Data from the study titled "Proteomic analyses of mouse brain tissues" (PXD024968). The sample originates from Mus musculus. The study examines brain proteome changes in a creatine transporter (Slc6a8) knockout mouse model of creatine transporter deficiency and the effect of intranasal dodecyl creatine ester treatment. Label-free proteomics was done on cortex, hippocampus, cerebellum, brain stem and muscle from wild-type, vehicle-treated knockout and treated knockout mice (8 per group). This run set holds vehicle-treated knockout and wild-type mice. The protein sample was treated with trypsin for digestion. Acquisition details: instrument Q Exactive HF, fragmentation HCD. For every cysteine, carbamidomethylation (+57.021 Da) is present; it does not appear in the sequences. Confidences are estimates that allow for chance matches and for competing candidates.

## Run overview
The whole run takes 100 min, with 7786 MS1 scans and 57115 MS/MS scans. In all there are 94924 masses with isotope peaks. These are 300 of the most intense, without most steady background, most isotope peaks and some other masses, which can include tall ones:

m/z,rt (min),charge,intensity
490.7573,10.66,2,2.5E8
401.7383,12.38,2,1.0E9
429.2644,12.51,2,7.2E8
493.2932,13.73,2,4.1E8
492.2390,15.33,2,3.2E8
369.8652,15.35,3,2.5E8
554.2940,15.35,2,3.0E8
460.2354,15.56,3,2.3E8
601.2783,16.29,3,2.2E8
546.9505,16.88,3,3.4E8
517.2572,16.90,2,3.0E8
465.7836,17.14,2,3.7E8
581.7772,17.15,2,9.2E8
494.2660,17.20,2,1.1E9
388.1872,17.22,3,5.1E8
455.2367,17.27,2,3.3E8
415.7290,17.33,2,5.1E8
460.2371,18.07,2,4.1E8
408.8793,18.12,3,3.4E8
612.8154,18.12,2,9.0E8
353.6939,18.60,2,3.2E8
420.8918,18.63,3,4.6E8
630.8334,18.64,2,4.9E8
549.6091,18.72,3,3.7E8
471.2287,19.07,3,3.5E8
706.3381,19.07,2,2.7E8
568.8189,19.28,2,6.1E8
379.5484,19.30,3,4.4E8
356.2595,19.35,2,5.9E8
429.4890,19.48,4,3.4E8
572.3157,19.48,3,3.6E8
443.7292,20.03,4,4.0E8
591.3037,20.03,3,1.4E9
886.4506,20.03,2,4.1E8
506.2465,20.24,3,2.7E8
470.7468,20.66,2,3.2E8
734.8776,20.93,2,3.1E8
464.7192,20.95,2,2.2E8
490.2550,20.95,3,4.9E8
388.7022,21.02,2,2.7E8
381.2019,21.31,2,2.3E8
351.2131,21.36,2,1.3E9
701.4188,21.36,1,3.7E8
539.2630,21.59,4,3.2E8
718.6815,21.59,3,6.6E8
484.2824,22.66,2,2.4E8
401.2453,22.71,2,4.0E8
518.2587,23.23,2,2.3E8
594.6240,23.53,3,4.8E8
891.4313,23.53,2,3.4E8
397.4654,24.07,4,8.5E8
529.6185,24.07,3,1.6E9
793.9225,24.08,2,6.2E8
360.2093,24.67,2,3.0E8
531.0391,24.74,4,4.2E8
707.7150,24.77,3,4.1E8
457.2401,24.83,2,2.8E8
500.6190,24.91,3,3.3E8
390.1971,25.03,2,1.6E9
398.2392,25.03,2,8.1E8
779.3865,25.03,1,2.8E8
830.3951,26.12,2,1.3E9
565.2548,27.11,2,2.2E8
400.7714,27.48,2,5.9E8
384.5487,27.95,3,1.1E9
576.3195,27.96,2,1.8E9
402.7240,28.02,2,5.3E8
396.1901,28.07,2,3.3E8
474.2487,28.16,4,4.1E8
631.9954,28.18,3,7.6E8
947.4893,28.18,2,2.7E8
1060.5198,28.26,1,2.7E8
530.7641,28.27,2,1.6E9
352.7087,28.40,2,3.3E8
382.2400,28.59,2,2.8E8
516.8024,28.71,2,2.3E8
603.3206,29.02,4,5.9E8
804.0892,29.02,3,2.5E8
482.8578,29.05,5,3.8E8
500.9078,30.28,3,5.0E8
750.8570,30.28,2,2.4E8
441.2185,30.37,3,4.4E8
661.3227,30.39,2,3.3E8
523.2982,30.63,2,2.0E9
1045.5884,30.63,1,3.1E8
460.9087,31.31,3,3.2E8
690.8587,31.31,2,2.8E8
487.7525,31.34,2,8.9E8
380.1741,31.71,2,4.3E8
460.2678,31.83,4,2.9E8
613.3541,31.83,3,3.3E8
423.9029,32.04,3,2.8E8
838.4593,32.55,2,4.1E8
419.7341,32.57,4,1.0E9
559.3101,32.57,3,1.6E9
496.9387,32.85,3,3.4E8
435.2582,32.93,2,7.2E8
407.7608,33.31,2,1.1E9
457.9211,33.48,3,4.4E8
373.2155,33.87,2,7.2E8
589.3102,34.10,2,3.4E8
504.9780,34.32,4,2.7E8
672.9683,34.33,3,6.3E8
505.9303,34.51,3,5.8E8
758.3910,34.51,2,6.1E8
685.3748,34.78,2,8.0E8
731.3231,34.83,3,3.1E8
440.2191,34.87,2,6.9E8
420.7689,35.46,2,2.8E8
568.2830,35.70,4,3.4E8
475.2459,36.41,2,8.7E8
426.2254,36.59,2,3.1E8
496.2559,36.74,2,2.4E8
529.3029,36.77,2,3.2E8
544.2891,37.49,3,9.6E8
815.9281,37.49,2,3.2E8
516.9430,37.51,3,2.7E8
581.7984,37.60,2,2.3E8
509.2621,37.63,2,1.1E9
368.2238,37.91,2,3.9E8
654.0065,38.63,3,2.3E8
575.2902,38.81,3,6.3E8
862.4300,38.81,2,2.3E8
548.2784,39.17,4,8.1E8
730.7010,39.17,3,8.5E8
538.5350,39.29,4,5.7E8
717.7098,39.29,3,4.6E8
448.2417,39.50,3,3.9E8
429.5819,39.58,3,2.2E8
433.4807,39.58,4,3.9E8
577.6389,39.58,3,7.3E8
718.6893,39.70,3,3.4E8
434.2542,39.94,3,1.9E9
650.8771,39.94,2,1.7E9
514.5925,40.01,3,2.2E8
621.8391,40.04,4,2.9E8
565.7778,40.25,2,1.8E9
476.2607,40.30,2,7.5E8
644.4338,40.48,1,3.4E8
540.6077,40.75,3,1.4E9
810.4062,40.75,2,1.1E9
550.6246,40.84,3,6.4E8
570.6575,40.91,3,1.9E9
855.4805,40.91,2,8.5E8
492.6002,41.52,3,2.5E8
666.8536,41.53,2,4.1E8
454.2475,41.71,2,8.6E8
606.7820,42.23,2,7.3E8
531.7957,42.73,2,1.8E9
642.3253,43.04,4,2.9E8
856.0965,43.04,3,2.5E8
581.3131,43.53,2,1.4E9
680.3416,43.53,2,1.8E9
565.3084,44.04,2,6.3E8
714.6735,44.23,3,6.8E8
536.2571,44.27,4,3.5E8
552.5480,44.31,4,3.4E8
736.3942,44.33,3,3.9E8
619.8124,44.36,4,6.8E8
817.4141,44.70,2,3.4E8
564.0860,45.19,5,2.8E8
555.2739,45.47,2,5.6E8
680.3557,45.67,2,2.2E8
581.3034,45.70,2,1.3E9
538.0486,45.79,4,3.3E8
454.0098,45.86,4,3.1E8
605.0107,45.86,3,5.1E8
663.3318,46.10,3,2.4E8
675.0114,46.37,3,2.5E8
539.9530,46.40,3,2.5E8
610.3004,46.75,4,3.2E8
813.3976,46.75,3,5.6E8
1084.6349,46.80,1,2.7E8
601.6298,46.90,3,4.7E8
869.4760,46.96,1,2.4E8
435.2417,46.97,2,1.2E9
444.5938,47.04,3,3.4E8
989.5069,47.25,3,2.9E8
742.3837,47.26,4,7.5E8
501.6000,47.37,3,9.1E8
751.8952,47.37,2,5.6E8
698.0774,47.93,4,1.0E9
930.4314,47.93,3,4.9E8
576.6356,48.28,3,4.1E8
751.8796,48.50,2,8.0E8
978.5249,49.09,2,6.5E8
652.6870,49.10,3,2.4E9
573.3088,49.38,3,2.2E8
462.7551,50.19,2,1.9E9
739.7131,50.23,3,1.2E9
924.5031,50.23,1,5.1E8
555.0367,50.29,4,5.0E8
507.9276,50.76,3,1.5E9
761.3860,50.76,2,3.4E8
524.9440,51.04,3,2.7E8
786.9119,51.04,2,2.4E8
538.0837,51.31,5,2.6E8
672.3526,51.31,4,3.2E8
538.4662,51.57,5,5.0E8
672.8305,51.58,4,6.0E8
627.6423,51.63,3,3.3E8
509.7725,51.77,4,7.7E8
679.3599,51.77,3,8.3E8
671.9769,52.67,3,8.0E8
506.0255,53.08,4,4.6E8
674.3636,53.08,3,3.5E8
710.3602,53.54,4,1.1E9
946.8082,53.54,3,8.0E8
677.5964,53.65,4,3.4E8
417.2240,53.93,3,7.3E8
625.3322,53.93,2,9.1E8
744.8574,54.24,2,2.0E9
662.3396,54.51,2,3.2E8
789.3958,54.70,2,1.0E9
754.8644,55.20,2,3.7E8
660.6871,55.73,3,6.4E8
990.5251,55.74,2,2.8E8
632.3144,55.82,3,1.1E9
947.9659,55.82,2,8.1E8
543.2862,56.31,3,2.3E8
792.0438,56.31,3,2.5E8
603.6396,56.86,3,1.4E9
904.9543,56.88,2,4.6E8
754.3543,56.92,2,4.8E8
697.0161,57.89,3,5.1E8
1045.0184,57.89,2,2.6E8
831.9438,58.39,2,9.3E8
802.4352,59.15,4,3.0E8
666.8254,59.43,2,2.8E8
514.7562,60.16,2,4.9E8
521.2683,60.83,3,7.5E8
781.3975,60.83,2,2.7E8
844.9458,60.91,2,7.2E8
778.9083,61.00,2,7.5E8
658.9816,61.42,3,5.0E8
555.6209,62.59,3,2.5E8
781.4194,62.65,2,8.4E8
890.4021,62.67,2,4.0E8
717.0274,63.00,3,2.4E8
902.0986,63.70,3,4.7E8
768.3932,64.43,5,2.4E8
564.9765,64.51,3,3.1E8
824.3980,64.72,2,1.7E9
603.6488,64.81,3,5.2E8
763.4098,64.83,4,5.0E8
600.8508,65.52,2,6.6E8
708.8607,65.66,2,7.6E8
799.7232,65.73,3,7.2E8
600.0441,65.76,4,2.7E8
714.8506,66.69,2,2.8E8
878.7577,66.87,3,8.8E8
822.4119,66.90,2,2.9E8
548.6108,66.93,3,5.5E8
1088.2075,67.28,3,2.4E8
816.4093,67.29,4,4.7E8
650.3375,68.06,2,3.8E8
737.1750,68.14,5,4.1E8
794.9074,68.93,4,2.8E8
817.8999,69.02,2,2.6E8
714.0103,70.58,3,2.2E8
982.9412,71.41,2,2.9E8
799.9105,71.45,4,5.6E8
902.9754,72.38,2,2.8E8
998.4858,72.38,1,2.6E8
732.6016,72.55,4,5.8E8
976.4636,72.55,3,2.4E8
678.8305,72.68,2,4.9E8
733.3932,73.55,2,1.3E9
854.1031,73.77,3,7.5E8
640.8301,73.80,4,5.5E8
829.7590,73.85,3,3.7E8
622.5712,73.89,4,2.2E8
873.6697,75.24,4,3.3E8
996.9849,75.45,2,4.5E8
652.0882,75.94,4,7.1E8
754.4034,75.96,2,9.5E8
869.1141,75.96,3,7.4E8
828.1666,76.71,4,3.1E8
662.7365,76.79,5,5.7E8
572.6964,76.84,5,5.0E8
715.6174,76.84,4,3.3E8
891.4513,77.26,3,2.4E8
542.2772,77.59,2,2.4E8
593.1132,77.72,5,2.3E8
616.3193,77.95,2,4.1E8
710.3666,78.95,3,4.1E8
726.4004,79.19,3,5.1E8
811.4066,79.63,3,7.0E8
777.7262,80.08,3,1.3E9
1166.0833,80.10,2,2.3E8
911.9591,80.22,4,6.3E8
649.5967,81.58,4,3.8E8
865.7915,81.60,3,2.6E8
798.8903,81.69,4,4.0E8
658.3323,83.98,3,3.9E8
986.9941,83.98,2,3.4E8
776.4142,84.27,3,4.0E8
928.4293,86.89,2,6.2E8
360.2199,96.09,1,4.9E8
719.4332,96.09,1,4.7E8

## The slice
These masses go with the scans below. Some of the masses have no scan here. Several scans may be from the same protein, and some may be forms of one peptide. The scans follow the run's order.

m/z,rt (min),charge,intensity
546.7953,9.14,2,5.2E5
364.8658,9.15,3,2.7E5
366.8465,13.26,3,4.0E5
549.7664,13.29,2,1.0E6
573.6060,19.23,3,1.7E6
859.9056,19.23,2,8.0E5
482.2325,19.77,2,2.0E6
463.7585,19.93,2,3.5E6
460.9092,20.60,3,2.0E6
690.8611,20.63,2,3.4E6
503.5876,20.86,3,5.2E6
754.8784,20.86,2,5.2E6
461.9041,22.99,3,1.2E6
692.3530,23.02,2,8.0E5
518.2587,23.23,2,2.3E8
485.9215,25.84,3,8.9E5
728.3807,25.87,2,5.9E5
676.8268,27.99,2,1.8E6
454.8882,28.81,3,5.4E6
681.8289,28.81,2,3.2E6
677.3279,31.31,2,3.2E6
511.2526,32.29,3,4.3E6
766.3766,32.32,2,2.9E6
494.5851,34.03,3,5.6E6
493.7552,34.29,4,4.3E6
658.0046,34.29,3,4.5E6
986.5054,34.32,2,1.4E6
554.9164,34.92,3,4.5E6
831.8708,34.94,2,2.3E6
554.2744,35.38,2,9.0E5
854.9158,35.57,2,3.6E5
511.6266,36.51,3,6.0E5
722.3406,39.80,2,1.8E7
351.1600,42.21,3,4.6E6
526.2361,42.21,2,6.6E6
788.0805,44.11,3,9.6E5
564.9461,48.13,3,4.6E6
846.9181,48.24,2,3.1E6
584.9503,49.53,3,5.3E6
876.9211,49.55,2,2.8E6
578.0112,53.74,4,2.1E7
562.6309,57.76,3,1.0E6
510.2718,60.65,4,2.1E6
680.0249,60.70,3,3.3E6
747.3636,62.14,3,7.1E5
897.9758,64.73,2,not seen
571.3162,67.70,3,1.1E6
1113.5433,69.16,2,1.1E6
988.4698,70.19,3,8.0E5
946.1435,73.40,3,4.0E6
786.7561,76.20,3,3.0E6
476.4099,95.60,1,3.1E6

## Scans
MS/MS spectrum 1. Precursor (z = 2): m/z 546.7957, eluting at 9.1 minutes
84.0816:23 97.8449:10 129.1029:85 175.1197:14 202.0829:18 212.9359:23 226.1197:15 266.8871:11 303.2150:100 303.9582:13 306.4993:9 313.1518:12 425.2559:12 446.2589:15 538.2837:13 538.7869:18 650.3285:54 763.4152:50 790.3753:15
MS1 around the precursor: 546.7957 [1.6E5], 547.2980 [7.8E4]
Proposed sequence: SNKLTMDKR (0.99)
Source protein: Nebulin (Neb, A0A571BF58)
Ions assigned:
mz,ion
84.0816,immonium K-NH3
175.1197,y1
202.0829,b2
303.2150,y2
313.1518,b3-NH3
425.2559,b4-H2O
446.2589,y7 2+
538.2837,precursor-NH3 2+
650.3285,y5
763.4152,y6
790.3753,b7

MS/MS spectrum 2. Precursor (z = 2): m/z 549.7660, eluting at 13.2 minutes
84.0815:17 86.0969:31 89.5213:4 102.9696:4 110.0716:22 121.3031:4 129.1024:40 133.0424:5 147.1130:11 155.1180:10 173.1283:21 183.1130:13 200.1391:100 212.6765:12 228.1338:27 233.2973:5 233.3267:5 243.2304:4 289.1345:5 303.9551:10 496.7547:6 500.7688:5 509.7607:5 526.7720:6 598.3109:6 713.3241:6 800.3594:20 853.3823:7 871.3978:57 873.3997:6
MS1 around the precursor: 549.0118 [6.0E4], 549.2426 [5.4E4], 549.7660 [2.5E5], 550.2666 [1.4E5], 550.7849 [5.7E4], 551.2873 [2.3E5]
Proposed sequence: NIASDCKYK (0.99)
Source protein: Nebulin (Neb, A0A571BF58)
Ions assigned:
mz,ion
84.0815,immonium K-NH3
86.0969,immonium L/I
129.1024,y1-H2O
133.0424,immonium C(cam)
147.1130,y1
200.1391,a2
228.1338,b2
289.1345,int CK
713.3241,y5
800.3594,y6
853.3823,y7-H2O
871.3978,y7

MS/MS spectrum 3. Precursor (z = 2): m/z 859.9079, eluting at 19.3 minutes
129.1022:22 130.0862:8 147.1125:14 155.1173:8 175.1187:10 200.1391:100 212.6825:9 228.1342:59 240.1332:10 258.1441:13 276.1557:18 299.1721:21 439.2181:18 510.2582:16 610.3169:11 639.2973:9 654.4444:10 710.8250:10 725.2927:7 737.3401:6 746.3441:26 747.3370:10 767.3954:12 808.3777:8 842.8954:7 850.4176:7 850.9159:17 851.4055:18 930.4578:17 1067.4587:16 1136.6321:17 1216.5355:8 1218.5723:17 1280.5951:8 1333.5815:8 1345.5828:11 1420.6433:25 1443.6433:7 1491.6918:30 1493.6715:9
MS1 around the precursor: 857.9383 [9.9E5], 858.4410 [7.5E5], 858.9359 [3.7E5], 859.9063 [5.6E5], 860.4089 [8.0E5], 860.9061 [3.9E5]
Against scan 2, the neutral mass is about 620.28 Da heavier. Recurring here: scan 2's b2 and y1. Shifted by that mass: that scan's y6 to 1420.6433 (y11 here), y7 to 1491.6918 (y12 here).
Proposed sequence: NIASDCKYKEAYEK (0.99)
Source protein: Nebulin (Neb, A0A571BF58)
Ions assigned:
mz,ion
129.1022,y1-H2O
130.0862,y1-NH3
147.1125,y1
200.1391,a2
228.1342,b2
258.1441,y2-H2O
276.1557,y2
299.1721,b3
439.2181,y3
510.2582,y4
639.2973,y5
710.8250,y11 2+
737.3401,y12-H2O 2+
746.3441,y12 2+
767.3954,y6
930.4578,y7
1218.5723,y9
1280.5951,b11
1420.6433,y11
1491.6918,y12

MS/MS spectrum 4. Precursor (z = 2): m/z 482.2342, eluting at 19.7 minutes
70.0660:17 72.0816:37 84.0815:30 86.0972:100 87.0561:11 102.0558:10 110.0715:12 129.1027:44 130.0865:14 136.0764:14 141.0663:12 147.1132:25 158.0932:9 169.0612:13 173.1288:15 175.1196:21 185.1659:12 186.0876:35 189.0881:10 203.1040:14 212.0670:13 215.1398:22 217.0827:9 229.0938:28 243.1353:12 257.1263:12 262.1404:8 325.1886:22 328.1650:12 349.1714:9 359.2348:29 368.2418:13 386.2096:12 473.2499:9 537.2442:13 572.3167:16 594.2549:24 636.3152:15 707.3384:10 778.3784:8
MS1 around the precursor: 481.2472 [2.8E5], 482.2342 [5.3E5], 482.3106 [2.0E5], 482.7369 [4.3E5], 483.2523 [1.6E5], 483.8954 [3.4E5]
Proposed sequence: ANAINMSDK (0.90)
Source protein: Nebulin (Neb, A0A571BF58)
Ions assigned:
mz,ion
84.0815,immonium K-NH3
86.0972,immonium L/I
87.0561,immonium N
129.1027,y1-H2O
130.0865,y1-NH3
147.1132,y1
158.0932,a2
169.0612,b2-NH3
186.0876,b2
257.1263,b3
262.1404,y2
349.1714,y3
594.2549,y5
707.3384,y6
778.3784,y7

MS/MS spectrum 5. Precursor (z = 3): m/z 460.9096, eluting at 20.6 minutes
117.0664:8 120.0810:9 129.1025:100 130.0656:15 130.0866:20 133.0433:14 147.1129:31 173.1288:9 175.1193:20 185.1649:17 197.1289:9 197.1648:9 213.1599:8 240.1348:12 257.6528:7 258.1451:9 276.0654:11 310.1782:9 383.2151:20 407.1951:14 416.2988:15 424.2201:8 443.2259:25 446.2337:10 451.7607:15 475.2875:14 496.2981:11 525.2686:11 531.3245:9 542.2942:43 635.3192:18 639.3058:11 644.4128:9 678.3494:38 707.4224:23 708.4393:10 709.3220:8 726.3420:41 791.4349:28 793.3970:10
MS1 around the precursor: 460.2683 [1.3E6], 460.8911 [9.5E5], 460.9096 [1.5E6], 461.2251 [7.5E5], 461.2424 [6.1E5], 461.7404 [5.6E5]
Proposed sequence: KAQDVISNTNYK (0.99)
Source protein: Nebulin (Neb, A0A571BF58)
Ions assigned:
mz,ion
129.1025,y1-H2O
130.0866,y1-NH3
147.1129,y1
310.1782,y2
407.1951,y3-NH3
424.2201,y3
443.2259,b4
525.2686,y4
542.2942,b5
639.3058,y5
709.3220,y6-NH3
726.3420,y6

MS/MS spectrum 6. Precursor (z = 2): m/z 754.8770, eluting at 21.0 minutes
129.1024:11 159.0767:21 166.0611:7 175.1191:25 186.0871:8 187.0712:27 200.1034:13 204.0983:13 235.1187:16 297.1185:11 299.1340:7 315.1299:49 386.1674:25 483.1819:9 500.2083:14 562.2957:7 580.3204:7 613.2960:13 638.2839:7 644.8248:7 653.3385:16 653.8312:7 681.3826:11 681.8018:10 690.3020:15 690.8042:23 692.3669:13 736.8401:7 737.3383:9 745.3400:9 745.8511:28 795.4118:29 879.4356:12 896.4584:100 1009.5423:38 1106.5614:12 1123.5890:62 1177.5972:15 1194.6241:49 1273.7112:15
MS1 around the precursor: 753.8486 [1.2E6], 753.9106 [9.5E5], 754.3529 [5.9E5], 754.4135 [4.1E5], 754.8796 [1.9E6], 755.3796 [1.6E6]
Proposed sequence: DAQANITNTNYKR (0.99)
Source protein: Nebulin (Neb, A0A571BF58)
Ions assigned:
mz,ion
159.0767,a2
175.1191,y1
186.0871,int AN
187.0712,b2
200.1034,int AQ
297.1185,b3-H2O
315.1299,b3
386.1674,b4
483.1819,b5-NH3
500.2083,b5
562.2957,y9 2+
580.3204,y4
613.2960,b6
795.4118,y6
879.4356,y7-NH3
896.4584,y7
1009.5423,y8
1106.5614,y9-NH3
1123.5890,y9
1177.5972,y10-NH3
1194.6241,y10

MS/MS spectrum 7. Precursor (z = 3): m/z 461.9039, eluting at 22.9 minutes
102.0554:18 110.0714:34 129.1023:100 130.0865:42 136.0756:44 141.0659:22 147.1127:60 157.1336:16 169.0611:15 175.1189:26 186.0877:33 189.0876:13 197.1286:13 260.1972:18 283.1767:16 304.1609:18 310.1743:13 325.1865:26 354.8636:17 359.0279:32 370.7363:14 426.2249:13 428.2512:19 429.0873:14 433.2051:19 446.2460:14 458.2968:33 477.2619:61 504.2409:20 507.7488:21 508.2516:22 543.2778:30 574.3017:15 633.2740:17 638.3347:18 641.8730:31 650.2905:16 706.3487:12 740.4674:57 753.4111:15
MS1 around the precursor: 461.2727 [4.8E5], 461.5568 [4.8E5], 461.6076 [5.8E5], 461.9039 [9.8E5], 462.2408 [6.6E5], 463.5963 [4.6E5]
Proposed sequence: ANAINM[Oxidation]SDKLYK (0.90)
Source protein: Nebulin (Neb, A0A571BF58)
Ions assigned:
mz,ion
129.1023,y1-H2O
130.0865,y1-NH3
136.0756,immonium Y
147.1127,y1
169.0611,b2-NH3
186.0877,b2
310.1743,y2
507.7488,y8 2+
508.2516,y8 2+ isotope
753.4111,y6

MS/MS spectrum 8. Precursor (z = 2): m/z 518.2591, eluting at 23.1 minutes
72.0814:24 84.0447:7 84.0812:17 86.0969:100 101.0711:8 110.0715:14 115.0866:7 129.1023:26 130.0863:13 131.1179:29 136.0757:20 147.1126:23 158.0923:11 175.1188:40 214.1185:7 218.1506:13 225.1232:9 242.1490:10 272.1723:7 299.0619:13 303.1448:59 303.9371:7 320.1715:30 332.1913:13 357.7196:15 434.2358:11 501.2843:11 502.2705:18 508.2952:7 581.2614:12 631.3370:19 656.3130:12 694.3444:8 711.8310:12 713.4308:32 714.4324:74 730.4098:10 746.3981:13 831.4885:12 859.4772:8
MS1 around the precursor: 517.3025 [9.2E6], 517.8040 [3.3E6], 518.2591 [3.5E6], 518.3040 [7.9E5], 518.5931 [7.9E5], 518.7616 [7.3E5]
Proposed sequence: VNQITMSDK (0.98)
Source protein: Nebulin (Neb, A0A571BF58)
Ions assigned:
mz,ion
72.0814,immonium V
84.0447,immonium Q-NH3
84.0812,immonium K-NH3
86.0969,immonium L/I
101.0711,immonium Q
129.1023,y1-H2O
130.0863,y1-NH3
147.1126,y1
214.1185,b2
581.2614,y5
694.3444,y6

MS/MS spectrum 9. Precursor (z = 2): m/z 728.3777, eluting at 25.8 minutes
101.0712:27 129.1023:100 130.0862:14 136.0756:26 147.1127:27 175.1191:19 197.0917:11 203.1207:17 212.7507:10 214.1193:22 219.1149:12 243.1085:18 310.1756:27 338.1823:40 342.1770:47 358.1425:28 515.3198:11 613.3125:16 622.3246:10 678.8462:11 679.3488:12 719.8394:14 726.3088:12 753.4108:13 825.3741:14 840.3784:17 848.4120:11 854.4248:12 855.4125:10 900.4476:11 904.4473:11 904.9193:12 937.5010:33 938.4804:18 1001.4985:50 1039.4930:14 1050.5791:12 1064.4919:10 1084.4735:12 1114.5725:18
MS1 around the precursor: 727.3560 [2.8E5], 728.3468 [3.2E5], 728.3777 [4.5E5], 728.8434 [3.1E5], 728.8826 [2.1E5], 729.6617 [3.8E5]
Compared with scan 8, this peptide measures about 420.24 Da heavier. Recurring here: scan 8's b2 and y1. Shifted by that mass: scan 8's y5 to 1001.4985 (y8 here), y6 to 1114.5725 (y9 here).
Proposed sequence: VNQITM[Oxidation]SDKLYK (0.99)
Source protein: Nebulin (Neb, A0A571BF58)
Ions assigned:
mz,ion
101.0712,immonium Q
129.1023,y1-H2O
130.0862,y1-NH3
136.0756,immonium Y
147.1127,y1
197.0917,b2-NH3
214.1193,b2
310.1756,y2
342.1770,b3
613.3125,y10-NH3 2+
678.8462,y11 2+
679.3488,y11 2+ isotope
753.4108,y6
900.4476,y7
937.5010,y8-CH4SO
1001.4985,y8
1050.5791,y9-CH4SO
1114.5725,y9

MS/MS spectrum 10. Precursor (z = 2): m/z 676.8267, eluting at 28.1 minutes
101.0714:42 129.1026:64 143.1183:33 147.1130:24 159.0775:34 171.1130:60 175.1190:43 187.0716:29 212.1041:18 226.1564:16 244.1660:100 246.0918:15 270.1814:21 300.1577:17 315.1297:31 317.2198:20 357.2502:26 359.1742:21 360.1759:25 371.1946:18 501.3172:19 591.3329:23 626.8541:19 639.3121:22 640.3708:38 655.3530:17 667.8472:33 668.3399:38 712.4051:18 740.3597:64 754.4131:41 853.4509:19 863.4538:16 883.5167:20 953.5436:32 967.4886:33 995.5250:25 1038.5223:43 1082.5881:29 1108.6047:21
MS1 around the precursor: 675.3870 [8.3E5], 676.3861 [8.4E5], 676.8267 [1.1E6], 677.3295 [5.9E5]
Compared with scan 6, the neutral mass is about 156.10 Da lighter. Recurring here: scan 6's b2 and b3. Moved by the same mass: that scan's y6 to 639.3121 (y5 here), y7 to 740.3597 (y6 here), y8 to 853.4509 (y7 here), y9 to 967.4886 (y8 here), y10 to 1038.5223 (y9 here).
Proposed sequence: DAQANITNTNYK (0.99)
Source protein: Nebulin (Neb, A0A571BF58)
Ions assigned:
mz,ion
101.0714,immonium Q
129.1026,y1-H2O
147.1130,y1
159.0775,a2
187.0716,b2
315.1297,b3
639.3121,y5
740.3597,y6
853.4509,y7
967.4886,y8
1038.5223,y9

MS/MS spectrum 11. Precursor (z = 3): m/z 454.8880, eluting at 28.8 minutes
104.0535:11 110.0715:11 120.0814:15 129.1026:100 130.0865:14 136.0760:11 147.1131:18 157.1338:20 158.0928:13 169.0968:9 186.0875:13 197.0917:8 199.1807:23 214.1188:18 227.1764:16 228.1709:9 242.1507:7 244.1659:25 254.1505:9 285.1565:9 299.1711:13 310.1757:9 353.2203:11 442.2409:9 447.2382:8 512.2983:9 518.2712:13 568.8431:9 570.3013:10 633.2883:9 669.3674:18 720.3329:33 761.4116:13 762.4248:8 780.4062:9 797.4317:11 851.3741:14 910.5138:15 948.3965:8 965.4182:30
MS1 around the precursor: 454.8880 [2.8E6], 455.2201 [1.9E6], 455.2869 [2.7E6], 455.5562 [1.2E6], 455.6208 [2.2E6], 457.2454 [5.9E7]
Proposed sequence: VNAINMSDAHYK (0.99)
Source protein: Nebulin (Neb, A0A571BF58)
Ions assigned:
mz,ion
104.0535,immonium M
110.0715,immonium H
129.1026,y1-H2O
130.0865,y1-NH3
136.0760,immonium Y
147.1131,y1
197.0917,b2-NH3
214.1188,b2
285.1565,b3
299.1711,int NAI
310.1757,y2
447.2382,y3
518.2712,y4
720.3329,y6
851.3741,y7
948.3965,y8-NH3
965.4182,y8

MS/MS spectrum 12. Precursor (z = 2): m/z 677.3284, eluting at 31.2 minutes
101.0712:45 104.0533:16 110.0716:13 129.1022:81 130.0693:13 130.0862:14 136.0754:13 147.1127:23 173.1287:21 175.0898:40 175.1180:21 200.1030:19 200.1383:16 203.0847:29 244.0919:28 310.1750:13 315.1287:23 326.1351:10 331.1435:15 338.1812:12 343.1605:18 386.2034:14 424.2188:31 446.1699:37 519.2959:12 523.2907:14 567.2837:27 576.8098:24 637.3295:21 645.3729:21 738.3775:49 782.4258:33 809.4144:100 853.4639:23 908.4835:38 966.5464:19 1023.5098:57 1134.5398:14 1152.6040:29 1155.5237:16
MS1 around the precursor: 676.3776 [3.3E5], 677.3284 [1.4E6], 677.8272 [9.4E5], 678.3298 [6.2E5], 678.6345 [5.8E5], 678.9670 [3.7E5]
Proposed sequence: MAQDVATNVNYK (0.99)
Source protein: Nebulin (Neb, A0A571BF58)
Ions assigned:
mz,ion
101.0712,immonium Q
104.0533,immonium M
129.1022,y1-H2O
130.0862,y1-NH3
136.0754,immonium Y
147.1127,y1
175.0898,a2
200.1030,int AQ
203.0847,b2
244.0919,int QD
310.1750,y2
315.1287,int AQD
331.1435,b3
343.1605,int QDV
386.2034,int VATN
424.2188,y3
446.1699,b4
523.2907,y4
567.2837,y10-H2O 2+
637.3295,y5
738.3775,y6
809.4144,y7
908.4835,y8
1023.5098,y9
1134.5398,y10-NH3

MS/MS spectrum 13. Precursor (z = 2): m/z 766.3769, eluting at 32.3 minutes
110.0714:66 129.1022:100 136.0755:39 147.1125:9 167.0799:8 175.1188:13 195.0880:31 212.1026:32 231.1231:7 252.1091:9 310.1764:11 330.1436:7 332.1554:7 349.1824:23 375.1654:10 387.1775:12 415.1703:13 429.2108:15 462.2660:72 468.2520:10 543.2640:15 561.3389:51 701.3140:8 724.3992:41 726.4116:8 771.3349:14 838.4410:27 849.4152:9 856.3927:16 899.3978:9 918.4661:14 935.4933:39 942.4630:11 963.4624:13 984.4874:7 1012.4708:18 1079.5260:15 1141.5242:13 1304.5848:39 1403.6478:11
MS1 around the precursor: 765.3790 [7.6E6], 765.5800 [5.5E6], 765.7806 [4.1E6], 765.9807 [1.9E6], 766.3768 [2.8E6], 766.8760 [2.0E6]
Proposed sequence: KVYELQSENMYK (0.99)
Source protein: Nebulin (Neb, A0A571BF58)
Ions assigned:
mz,ion
129.1022,y1-H2O
136.0755,immonium Y
147.1125,y1
310.1764,y2
771.3349,y6
899.3978,y7
1012.4708,y8
1141.5242,y9
1304.5848,y10
1403.6478,y11

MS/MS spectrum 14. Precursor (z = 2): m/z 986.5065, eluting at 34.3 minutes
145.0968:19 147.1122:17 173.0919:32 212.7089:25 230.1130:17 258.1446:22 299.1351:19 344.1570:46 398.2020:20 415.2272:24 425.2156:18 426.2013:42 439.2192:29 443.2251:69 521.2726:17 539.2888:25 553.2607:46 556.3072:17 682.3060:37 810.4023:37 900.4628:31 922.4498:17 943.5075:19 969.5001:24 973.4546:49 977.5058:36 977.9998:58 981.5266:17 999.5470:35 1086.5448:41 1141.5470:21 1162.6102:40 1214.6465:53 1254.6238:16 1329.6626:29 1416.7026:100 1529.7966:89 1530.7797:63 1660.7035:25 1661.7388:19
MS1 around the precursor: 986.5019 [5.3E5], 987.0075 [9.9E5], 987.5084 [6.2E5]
Proposed sequence: TAGNVLSDKLYKENYEK (0.99)
Source protein: Nebulin (Neb, A0A571BF58)
Ions assigned:
mz,ion
145.0968,a2
147.1122,y1
173.0919,b2
230.1130,b3
258.1446,y2-H2O
344.1570,b4
415.2272,a5
425.2156,b5-H2O
426.2013,b5-NH3
439.2192,y3
443.2251,b5
539.2888,b6-NH3
553.2607,y4
556.3072,b6
682.3060,y5
810.4023,y6
900.4628,y15 2+
973.4546,y7
977.5058,precursor-H2O 2+
977.9998,precursor-NH3 2+
981.5266,b10-H2O
999.5470,b10
1086.5448,y8
1162.6102,b11
1214.6465,y9
1329.6626,y10
1416.7026,y11
1529.7966,y12

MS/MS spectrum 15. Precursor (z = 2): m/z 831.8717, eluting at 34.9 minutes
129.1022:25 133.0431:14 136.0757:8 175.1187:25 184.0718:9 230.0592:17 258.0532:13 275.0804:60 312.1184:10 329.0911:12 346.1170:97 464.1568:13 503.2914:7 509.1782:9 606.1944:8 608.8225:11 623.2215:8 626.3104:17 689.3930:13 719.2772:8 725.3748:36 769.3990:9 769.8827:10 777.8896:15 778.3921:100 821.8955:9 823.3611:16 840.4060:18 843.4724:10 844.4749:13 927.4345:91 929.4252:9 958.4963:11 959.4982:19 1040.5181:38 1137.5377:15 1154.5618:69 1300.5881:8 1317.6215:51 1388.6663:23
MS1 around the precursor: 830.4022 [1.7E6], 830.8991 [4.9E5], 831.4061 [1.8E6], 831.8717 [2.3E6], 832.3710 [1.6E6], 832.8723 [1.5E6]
Proposed sequence: CNAYNISDVCYKR (0.99)
Source protein: Nebulin (Neb, A0A571BF58)
Ions assigned:
mz,ion
133.0431,a1
136.0757,immonium Y
175.1187,y1
258.0532,b2-NH3
275.0804,b2
329.0911,b3-NH3
346.1170,b3
509.1782,b4
606.1944,b5-NH3
623.2215,b5
626.3104,y4
719.2772,b6-NH3
725.3748,y5
823.3611,precursor-NH3 2+
840.4060,y6
927.4345,y7
1040.5181,y8
1137.5377,y9-NH3
1154.5618,y9
1300.5881,y10-NH3
1317.6215,y10
1388.6663,y11

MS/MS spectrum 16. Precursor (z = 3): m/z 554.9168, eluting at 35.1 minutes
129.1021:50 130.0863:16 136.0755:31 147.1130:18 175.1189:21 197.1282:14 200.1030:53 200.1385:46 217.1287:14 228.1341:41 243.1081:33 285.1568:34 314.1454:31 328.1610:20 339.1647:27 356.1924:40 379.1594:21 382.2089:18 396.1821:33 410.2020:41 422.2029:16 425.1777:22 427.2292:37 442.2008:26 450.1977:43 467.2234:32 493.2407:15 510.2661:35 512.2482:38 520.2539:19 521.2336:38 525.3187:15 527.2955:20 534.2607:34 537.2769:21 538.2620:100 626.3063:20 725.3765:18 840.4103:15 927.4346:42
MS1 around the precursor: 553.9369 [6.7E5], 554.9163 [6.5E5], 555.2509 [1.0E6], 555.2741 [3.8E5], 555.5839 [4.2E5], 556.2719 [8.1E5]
Same neutral mass as scan 15, in a different charge state and at about the same time. Shared peaks include scan 15's y1, y4, y5, y6 and y7.
Proposed sequence: CNAYNISDVCYKR (0.90)
Source protein: Nebulin (Neb, A0A571BF58)
Ions assigned:
mz,ion
136.0755,immonium Y
175.1189,y1
512.2482,y8-NH3 2+
626.3063,y4
725.3765,y5
840.4103,y6
927.4346,y7

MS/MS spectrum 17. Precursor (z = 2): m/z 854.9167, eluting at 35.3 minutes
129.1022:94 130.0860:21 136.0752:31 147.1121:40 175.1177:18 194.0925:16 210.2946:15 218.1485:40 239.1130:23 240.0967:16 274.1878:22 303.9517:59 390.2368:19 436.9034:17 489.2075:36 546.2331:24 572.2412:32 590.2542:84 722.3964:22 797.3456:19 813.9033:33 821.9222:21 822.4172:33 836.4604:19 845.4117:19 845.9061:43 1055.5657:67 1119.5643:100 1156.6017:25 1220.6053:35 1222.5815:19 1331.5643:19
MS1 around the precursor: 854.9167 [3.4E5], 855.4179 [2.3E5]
Proposed sequence: TSYHTPADM[Oxidation]LSVTAAK (0.90)
Source protein: Nebulin (Neb, A0A571BF58)
Ions assigned:
mz,ion
129.1022,y1-H2O
130.0860,y1-NH3
136.0752,immonium Y
147.1121,y1
218.1485,y2
239.1130,int HT
390.2368,y4
489.2075,b4
572.2412,b5-H2O
590.2542,b5
845.9061,precursor-H2O 2+
1055.5657,y11-CH4SO
1119.5643,y11
1220.6053,y12

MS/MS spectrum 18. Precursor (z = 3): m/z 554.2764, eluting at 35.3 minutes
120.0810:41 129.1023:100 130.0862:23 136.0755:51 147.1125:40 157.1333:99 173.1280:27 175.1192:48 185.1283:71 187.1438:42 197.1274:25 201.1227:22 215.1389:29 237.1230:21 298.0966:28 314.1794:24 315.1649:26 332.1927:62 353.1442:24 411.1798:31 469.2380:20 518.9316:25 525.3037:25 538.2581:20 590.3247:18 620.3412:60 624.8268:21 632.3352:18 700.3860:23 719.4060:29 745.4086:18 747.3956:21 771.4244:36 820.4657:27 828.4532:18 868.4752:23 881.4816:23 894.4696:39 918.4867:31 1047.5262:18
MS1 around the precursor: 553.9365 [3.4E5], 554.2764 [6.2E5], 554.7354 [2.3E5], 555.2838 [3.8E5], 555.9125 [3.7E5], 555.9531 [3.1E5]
Proposed sequence: CHIPPDAPAFIQHR as its M+2 isotope (0.80)
Source protein: Nebulin (Neb, A0A571BF58), if the peptide is right
Ions assigned:
mz,ion
120.0810,immonium F
175.1192,y1
298.0966,b2
411.1798,b3
624.8268,y11 2+
700.3860,y5
771.4244,y6
868.4752,y7

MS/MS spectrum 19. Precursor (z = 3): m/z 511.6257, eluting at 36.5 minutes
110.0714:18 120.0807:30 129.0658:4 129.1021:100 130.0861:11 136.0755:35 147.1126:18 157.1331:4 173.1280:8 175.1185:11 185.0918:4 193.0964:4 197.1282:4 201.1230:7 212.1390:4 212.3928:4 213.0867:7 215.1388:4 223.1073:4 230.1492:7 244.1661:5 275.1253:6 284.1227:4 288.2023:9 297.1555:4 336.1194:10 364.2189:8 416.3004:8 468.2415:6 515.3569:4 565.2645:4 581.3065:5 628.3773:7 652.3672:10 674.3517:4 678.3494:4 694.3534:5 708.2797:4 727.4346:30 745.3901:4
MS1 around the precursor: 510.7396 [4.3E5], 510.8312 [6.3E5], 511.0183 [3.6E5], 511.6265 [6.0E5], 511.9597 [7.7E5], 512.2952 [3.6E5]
Proposed sequence: TKGYDLKPDAIAIK (0.90)
Source protein: Nebulin (Neb, A0A571BF58)
Ions assigned:
mz,ion
129.1021,y1-H2O
130.0861,y1-NH3
136.0755,immonium Y
147.1126,y1
212.1390,b2-H2O
230.1492,b2
284.1227,int PDA
336.1194,int GYD
364.2189,y7 2+
515.3569,y5
565.2645,b5
652.3672,y12 2+
678.3494,b6
727.4346,y7

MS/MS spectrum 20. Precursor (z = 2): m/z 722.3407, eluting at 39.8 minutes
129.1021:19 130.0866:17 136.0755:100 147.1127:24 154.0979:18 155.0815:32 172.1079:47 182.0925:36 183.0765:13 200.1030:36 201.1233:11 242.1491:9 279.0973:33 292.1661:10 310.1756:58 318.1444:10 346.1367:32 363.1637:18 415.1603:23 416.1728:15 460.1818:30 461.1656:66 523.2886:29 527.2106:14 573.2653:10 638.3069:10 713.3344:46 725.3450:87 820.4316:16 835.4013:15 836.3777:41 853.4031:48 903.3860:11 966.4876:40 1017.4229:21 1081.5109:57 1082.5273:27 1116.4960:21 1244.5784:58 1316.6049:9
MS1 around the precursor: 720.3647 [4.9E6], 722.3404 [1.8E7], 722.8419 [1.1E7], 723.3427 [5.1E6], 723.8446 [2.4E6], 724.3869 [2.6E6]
Proposed sequence: QAYDLQSDNVYK (0.99)
Source protein: Nebulin (Neb, A0A571BF58)
Ions assigned:
mz,ion
129.1021,y1-H2O
130.0866,y1-NH3
136.0755,immonium Y
147.1127,y1
172.1079,a2
182.0925,b2-H2O
183.0765,b2-NH3
200.1030,b2
242.1491,int LQ
279.0973,int YD
292.1661,y2-H2O
310.1756,y2
346.1367,b3-NH3
363.1637,b3
460.1818,b4-H2O
461.1656,b4-NH3
523.2886,y4
573.2653,b5-H2O
638.3069,y5
713.3344,precursor-H2O 2+
725.3450,y6
836.3777,y7-NH3
853.4031,y7
903.3860,b8-H2O
966.4876,y8
1017.4229,b9-H2O
1081.5109,y9
1116.4960,b10-H2O
1244.5784,y10

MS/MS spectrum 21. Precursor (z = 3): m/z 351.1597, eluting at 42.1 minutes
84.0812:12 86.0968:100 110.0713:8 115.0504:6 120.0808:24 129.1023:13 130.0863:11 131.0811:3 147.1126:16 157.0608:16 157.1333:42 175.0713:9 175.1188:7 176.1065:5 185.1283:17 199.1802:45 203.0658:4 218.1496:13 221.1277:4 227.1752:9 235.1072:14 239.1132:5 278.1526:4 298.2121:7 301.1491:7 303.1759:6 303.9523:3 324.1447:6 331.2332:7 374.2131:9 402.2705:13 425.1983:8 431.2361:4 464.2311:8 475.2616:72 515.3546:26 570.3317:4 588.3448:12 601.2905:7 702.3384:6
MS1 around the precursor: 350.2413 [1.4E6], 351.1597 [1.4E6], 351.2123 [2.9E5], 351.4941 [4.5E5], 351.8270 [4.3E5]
Proposed sequence: SDFTHWMK (0.99)
Source protein: Nebulin (Neb, A0A571BF58)
Ions assigned:
mz,ion
84.0812,immonium K-NH3
110.0713,immonium H
120.0808,immonium F
129.1023,y1-H2O
130.0863,y1-NH3
147.1126,y1
175.0713,a2
203.0658,b2
278.1526,y2
301.1491,y4 2+
464.2311,y3
601.2905,y4
702.3384,y5

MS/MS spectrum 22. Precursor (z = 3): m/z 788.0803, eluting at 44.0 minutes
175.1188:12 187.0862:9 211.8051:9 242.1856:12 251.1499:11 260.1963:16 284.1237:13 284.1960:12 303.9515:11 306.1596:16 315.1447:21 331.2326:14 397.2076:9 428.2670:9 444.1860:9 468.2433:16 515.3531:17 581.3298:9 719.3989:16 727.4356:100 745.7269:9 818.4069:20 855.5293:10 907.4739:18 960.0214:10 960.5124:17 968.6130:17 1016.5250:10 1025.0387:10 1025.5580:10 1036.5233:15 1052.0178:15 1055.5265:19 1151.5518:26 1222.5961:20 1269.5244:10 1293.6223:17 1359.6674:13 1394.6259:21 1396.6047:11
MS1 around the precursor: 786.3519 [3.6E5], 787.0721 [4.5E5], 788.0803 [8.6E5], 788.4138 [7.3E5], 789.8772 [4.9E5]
Relative to scan 19, the neutral mass is about 829.36 Da heavier. Recurring here: that scan's y5 and y7. Moved by the same mass: scan 19's b5 to 1394.6259 (b12 here).
Proposed sequence: AGWEEEKTKGYDLKPDAIAIK (0.90)
Source protein: Nebulin (Neb, A0A571BF58)
Ions assigned:
mz,ion
242.1856,y2-H2O
260.1963,y2
284.1237,int PDA
315.1447,b3
331.2326,y3
397.2076,int PDAI
428.2670,y8 2+
444.1860,b4
468.2433,int PDAIA
515.3531,y5
581.3298,int PDAIAI
727.4356,y7
818.4069,b14 2+
855.5293,y8
960.0214,y17 2+
968.6130,y9
1052.0178,b19 2+
1394.6259,b12

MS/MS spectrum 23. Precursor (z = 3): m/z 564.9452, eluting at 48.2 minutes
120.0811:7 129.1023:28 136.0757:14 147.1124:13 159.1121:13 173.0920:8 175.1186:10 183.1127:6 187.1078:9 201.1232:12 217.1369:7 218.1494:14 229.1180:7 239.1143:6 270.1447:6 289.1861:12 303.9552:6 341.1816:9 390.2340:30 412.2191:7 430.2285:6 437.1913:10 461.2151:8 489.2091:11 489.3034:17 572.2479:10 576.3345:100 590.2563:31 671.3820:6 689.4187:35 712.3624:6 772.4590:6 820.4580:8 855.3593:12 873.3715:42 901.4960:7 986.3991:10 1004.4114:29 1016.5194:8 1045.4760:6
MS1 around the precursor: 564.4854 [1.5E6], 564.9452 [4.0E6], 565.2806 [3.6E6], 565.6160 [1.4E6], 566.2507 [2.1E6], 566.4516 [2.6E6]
Compared with scan 17, this peptide measures about 16.01 Da lighter. Shared peaks include scan 17's b4, b5, y1, y2 and y4.
Proposed sequence: TSYHTPADMLSVTAAK (0.99)
Source protein: Nebulin (Neb, A0A571BF58)
Ions assigned:
mz,ion
129.1023,y1-H2O
136.0757,immonium Y
147.1124,y1
173.0920,int TA
187.1078,y4-NH3 2+
201.1232,y2-NH3
218.1494,y2
239.1143,int HT
270.1447,int TPA
289.1861,y3
390.2340,y4
437.1913,b8 2+
461.2151,a4
489.2091,b4
489.3034,y5
572.2479,b5-H2O
576.3345,y6
590.2563,b5
689.4187,y7
820.4580,y8
855.3593,b8-H2O
873.3715,b8
986.3991,b9-H2O
1004.4114,b9

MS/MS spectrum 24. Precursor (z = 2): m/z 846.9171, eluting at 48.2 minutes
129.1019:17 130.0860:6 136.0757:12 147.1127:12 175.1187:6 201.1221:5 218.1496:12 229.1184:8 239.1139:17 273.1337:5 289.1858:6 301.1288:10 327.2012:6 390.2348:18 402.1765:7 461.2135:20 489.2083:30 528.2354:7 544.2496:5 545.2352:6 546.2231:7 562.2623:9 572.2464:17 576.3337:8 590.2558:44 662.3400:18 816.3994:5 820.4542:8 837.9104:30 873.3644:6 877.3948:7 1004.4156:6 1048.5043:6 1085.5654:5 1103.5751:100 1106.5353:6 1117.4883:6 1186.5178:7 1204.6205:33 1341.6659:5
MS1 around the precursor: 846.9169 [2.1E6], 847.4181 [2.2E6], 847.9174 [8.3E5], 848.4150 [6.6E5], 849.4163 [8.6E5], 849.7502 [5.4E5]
The same neutral mass as scan 23, at another charge and at about the same time. The peaks in common include that scan's b8, b9, y1, y2, y3, y4, y6 and y8.
Proposed sequence: TSYHTPADMLSVTAAK (0.99)
Source protein: Nebulin (Neb, A0A571BF58)
Ions assigned:
mz,ion
129.1019,y1-H2O
130.0860,y1-NH3
136.0757,immonium Y
147.1127,y1
201.1221,y2-NH3
218.1496,y2
239.1139,int HT
273.1337,int YH-CO
289.1858,y3
301.1288,int YH
390.2348,y4
402.1765,int YHT
461.2135,a4
489.2083,b4
562.2623,a5
572.2464,b5-H2O
576.3337,y6
590.2558,b5
662.3400,y13-H2O 2+
820.4542,y8
837.9104,precursor-H2O 2+
873.3644,b8
1004.4156,b9
1085.5654,y11-H2O
1103.5751,y11
1117.4883,b10
1186.5178,b11-H2O
1204.6205,y12
1341.6659,y13

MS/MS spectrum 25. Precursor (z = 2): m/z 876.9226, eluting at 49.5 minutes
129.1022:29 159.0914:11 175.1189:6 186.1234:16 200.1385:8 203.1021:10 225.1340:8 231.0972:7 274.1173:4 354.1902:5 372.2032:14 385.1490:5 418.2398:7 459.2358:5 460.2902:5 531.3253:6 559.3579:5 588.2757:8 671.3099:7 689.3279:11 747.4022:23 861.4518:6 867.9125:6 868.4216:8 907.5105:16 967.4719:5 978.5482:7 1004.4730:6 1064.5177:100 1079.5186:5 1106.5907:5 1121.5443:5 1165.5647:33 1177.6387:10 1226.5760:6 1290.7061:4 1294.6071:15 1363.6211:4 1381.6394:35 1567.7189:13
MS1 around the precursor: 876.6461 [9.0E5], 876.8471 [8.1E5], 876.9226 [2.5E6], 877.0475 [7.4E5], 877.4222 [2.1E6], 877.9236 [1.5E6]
Proposed sequence: GKWSETPCFEIATAR (0.99)
Source protein: Nebulin (Neb, A0A571BF58)
Ions assigned:
mz,ion
159.0914,immonium W
175.1189,y1
186.1234,b2
203.1021,int ET-CO
231.0972,int ET
274.1173,int WS
354.1902,b3-H2O
372.2032,b3
418.2398,y4
459.2358,b4
531.3253,y5
588.2757,b5
671.3099,b6-H2O
689.3279,b6
867.9125,precursor-H2O 2+
868.4216,precursor-H2O 2+ isotope
967.4719,y8
1064.5177,y9
1165.5647,y10
1294.6071,y11
1363.6211,y12-H2O
1381.6394,y12
1567.7189,y13

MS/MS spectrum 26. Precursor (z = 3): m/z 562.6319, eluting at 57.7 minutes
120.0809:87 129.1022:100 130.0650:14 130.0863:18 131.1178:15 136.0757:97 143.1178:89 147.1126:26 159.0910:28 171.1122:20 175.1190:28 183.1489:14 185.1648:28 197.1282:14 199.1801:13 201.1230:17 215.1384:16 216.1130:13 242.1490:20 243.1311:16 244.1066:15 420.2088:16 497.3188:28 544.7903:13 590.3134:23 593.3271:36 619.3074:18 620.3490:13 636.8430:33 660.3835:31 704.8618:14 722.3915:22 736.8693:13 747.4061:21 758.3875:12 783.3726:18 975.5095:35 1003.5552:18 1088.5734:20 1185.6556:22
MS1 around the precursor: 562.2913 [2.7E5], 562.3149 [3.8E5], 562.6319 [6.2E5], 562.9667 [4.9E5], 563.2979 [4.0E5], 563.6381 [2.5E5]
Proposed sequence: GIGWSPLGSLEAEKNK (0.90)
Source protein: Nebulin (Neb, A0A571BF58)
Ions assigned:
mz,ion
129.1022,y1-H2O
130.0863,y1-NH3
143.1178,a2
147.1126,y1
159.0910,immonium W
171.1122,b2
593.3271,y11 2+
636.8430,y12 2+
704.8618,b14-NH3 2+
758.3875,y14 2+
975.5095,y9
1185.6556,y11

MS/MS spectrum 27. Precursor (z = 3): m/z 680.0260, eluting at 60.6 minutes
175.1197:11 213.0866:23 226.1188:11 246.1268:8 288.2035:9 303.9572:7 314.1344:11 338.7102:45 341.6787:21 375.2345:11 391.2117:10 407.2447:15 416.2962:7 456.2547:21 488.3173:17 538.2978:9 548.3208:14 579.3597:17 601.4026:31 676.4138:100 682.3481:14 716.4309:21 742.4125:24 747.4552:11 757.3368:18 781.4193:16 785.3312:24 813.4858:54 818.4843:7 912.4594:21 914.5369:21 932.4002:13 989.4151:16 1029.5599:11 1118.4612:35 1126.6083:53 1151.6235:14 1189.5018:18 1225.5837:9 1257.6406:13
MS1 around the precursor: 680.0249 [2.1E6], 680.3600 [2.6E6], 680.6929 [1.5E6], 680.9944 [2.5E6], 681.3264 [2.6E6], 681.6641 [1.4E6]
Proposed sequence: DKTSIHVMPDTPDILLSR (0.99)
Source protein: Nebulin (Neb, A0A571BF58)
Ions assigned:
mz,ion
175.1197,y1
213.0866,int PD
226.1188,b2-H2O
314.1344,int PDT
341.6787,b6 2+
375.2345,y3
391.2117,b7 2+
407.2447,y7 2+
488.3173,y4
601.4026,y5
682.3481,b6
716.4309,y6
781.4193,b7
813.4858,y7
912.4594,b8
914.5369,y8
1029.5599,y9
1126.6083,y10
1225.5837,b11
1257.6406,y11

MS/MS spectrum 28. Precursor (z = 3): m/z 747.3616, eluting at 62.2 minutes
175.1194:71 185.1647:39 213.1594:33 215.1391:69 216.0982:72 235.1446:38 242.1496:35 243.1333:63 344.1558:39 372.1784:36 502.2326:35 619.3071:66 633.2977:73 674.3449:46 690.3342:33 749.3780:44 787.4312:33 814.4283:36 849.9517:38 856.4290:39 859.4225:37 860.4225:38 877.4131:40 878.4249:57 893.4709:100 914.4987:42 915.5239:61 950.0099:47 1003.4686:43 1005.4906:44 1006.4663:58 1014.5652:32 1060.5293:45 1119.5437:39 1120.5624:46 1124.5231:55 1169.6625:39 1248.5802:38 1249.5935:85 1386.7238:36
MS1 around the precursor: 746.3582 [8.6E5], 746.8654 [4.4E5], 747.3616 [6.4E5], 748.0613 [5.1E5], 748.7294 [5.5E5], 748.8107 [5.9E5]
Proposed sequence: NIIHTYNM[Oxidation]LPDAM[Oxidation]SFELAK (0.60)
Source protein: Nebulin (Neb, A0A571BF58), if the peptide is right
Ions assigned:
mz,ion
502.2326,b8 2+
619.3071,y11 2+
856.4290,b7
1003.4686,b8
1060.5293,y10-CH4SO
1124.5231,y10

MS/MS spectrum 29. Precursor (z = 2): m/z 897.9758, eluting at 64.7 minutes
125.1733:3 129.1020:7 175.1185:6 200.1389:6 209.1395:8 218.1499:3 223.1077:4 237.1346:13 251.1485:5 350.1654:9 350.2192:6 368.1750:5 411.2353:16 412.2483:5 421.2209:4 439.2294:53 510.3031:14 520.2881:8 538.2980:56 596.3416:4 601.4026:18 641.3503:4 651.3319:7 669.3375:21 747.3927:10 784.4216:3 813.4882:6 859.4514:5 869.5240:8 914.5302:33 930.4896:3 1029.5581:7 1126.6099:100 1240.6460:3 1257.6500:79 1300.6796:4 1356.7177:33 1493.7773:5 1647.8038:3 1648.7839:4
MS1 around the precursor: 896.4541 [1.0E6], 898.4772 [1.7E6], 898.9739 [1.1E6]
Compared with scan 27, the neutral mass is about 243.12 Da lighter. Shared peaks include scan 27's y1, y5, y7, y8, y9, y10 and y11. Shifted by that mass: that scan's b6 to 439.2294 (b4 here), b7 to 538.2980 (b5 here), b8 to 669.3375 (b6 here).
Proposed sequence: TSIHVMPDTPDILLSR (0.99)
Source protein: Nebulin (Neb, A0A571BF58)
Ions assigned:
mz,ion
175.1185,y1
209.1395,int HV-CO
237.1346,int HV
251.1485,int IH
350.2192,int IHV
368.1750,int HVM
411.2353,a4
421.2209,b4-H2O
439.2294,b4
510.3031,a5
520.2881,b5-H2O
538.2980,b5
601.4026,y5
651.3319,b6-H2O
669.3375,b6
747.3927,y13 2+
813.4882,y7
914.5302,y8
1029.5581,y9
1126.6099,y10
1257.6500,y11
1356.7177,y12
1493.7773,y13

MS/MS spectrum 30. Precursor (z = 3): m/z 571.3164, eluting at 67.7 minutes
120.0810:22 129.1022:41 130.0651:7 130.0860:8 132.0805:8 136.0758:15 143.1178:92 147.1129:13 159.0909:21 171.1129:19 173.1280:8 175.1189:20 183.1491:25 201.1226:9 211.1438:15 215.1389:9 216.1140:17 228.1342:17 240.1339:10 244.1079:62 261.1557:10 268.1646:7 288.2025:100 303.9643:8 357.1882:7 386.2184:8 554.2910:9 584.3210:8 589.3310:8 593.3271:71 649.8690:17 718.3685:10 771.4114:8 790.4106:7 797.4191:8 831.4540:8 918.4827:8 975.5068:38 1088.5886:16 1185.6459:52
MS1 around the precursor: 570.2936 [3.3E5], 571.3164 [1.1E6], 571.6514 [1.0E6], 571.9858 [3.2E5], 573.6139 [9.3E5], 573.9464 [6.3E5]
Proposed sequence: GIGWLPLGSLEAEKNK (0.99)
Source protein: Nebulin (Neb, A0A571BF58)
Ions assigned:
mz,ion
129.1022,y1-H2O
130.0860,y1-NH3
143.1178,a2
147.1129,y1
159.0909,immonium W
171.1129,b2
173.1280,int SL-CO
183.1491,int LP-CO
201.1226,int SL
211.1438,int LP
216.1140,int GW-CO
228.1342,b3
244.1079,int GW
261.1557,y2
268.1646,int PLG
584.3210,y11-H2O 2+
589.3310,y5
593.3271,y11 2+
649.8690,y12 2+
718.3685,y6
771.4114,y14 2+
831.4540,y7
918.4827,y8
975.5068,y9
1088.5886,y10
1185.6459,y11

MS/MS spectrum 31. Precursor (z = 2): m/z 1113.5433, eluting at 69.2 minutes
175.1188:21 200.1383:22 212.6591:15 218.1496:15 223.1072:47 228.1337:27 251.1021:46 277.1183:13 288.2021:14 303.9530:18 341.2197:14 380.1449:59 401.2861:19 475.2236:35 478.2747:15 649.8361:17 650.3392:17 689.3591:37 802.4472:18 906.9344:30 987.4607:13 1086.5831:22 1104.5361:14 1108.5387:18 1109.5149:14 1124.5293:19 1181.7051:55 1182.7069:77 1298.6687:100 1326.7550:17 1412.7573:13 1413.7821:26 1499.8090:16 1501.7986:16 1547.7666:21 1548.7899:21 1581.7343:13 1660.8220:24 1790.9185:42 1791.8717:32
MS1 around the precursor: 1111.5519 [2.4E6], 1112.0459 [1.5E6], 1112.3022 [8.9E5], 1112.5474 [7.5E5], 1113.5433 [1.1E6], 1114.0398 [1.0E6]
Proposed sequence: NIIHTYNMLPDAM[Oxidation]SFELAK as its M+2 isotope (0.60) / NIIHTYNM[Oxidation]LPDAMSFELAK as its M+2 isotope (0.10)
Source protein: Nebulin (Neb, A0A571BF58), if the peptide is right
Ions assigned, assuming the first:
mz,ion
200.1383,a2
218.1496,y2
228.1337,b2
341.2197,b3
478.2747,b4
987.4607,b8
1124.5293,y10

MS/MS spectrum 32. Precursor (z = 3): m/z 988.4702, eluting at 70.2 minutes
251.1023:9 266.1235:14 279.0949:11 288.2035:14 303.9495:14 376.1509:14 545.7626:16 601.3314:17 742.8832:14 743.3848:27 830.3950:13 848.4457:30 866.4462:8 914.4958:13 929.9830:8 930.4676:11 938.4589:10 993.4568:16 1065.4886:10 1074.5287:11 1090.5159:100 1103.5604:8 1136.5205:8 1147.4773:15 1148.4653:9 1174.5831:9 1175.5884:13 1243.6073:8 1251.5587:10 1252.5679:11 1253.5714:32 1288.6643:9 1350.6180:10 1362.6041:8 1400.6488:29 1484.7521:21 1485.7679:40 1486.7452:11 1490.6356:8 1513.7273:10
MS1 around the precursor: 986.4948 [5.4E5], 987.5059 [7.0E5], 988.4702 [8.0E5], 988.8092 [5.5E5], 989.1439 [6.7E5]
Proposed sequence: KLYTEDWEADKALFYPYNDSPELR (0.90)
Source protein: Nebulin (Neb, A0A571BF58)
Ions assigned:
mz,ion
288.2035,y2
545.7626,y9 2+
601.3314,y5
830.3950,y7
993.4568,y8
1065.4886,b8
1090.5159,y9
1136.5205,b9
1251.5587,b10
1252.5679,b10 isotope
1253.5714,y10
1362.6041,b11-NH3
1400.6488,y11
1513.7273,y12

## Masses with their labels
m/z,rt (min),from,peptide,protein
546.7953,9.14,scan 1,SNKLTMDKR,Neb
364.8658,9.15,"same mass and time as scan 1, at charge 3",SNKLTMDKR,Neb
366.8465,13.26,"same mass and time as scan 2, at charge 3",NIASDCKYK,Neb
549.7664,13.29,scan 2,NIASDCKYK,Neb
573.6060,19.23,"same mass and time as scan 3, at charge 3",NIASDCKYKEAYEK,Neb
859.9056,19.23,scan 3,NIASDCKYKEAYEK,Neb
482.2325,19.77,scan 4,ANAINMSDK,Neb
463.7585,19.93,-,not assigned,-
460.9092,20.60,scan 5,KAQDVISNTNYK,Neb
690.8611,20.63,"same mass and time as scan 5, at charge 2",KAQDVISNTNYK,Neb
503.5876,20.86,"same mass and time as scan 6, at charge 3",DAQANITNTNYKR,Neb
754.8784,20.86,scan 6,DAQANITNTNYKR,Neb
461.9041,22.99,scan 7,ANAINM[Oxidation]SDKLYK,Neb
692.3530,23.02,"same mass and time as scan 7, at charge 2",ANAINM[Oxidation]SDKLYK,Neb
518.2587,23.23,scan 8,VNQITMSDK,Neb
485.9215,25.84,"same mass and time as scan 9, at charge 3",VNQITM[Oxidation]SDKLYK,Neb
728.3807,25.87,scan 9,VNQITM[Oxidation]SDKLYK,Neb
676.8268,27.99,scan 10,DAQANITNTNYK,Neb
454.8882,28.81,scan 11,VNAINMSDAHYK,Neb
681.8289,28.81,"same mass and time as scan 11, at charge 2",VNAINMSDAHYK,Neb
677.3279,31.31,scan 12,MAQDVATNVNYK,Neb
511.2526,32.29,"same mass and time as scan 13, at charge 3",KVYELQSENMYK,Neb
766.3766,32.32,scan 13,KVYELQSENMYK,Neb
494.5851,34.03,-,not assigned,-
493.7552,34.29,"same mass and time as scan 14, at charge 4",TAGNVLSDKLYKENYEK,Neb
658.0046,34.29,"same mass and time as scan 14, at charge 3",TAGNVLSDKLYKENYEK,Neb
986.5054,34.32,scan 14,TAGNVLSDKLYKENYEK,Neb
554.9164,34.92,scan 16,CNAYNISDVCYKR,Neb
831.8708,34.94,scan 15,CNAYNISDVCYKR,Neb
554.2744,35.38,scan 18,CHIPPDAPAFIQHR as its M+2 isotope (uncertain),"Neb, if the peptide is right"
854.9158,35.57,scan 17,TSYHTPADM[Oxidation]LSVTAAK,Neb
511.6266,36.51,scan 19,TKGYDLKPDAIAIK,Neb
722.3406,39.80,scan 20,QAYDLQSDNVYK,Neb
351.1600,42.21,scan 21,SDFTHWMK,Neb
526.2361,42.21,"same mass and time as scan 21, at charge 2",SDFTHWMK,Neb
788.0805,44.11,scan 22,AGWEEEKTKGYDLKPDAIAIK,Neb
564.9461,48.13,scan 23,TSYHTPADMLSVTAAK,Neb
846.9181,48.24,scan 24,TSYHTPADMLSVTAAK,Neb
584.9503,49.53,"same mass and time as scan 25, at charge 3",GKWSETPCFEIATAR,Neb
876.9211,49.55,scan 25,GKWSETPCFEIATAR,Neb
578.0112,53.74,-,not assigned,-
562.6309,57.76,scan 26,GIGWSPLGSLEAEKNK,Neb
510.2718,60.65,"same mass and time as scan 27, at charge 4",DKTSIHVMPDTPDILLSR,Neb
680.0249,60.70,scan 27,DKTSIHVMPDTPDILLSR,Neb
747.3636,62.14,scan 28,NIIHTYNM[Oxidation]LPDAM[Oxidation]SFELAK (uncertain),"Neb, if the peptide is right"
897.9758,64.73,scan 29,TSIHVMPDTPDILLSR,Neb
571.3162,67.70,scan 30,GIGWLPLGSLEAEKNK,Neb
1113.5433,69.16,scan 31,NIIHTYNMLPDAM[Oxidation]SFELAK as its M+2 isotope (uncertain),"Neb, if the peptide is right"
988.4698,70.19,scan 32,KLYTEDWEADKALFYPYNDSPELR,Neb
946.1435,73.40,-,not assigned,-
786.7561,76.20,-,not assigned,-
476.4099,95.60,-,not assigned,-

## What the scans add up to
- Scans 1, 2, 3, 4, 5, 6, 7, 8, 9, 10, 11, 12, 13, 14, 15, 16, 17, 19, 20, 21, 22, 23, 24, 25, 26, 27, 29, 30 and 32: 26 peptides of Nebulin (Neb, A0A571BF58). These scans cover residues 200-223, 282-296, 372-388, 1146-1157, 1281-1293, 1390-1401, 1525-1536, 1564-1577, 1677-1684, 1734-1742, 1751-1801, 1929-1944, 2013-2024, 2106-2134, 2397-2408, 2416-2431 and 2640-2651 of its 7523 residues. Scans 18, 28 and 31 may belong here too.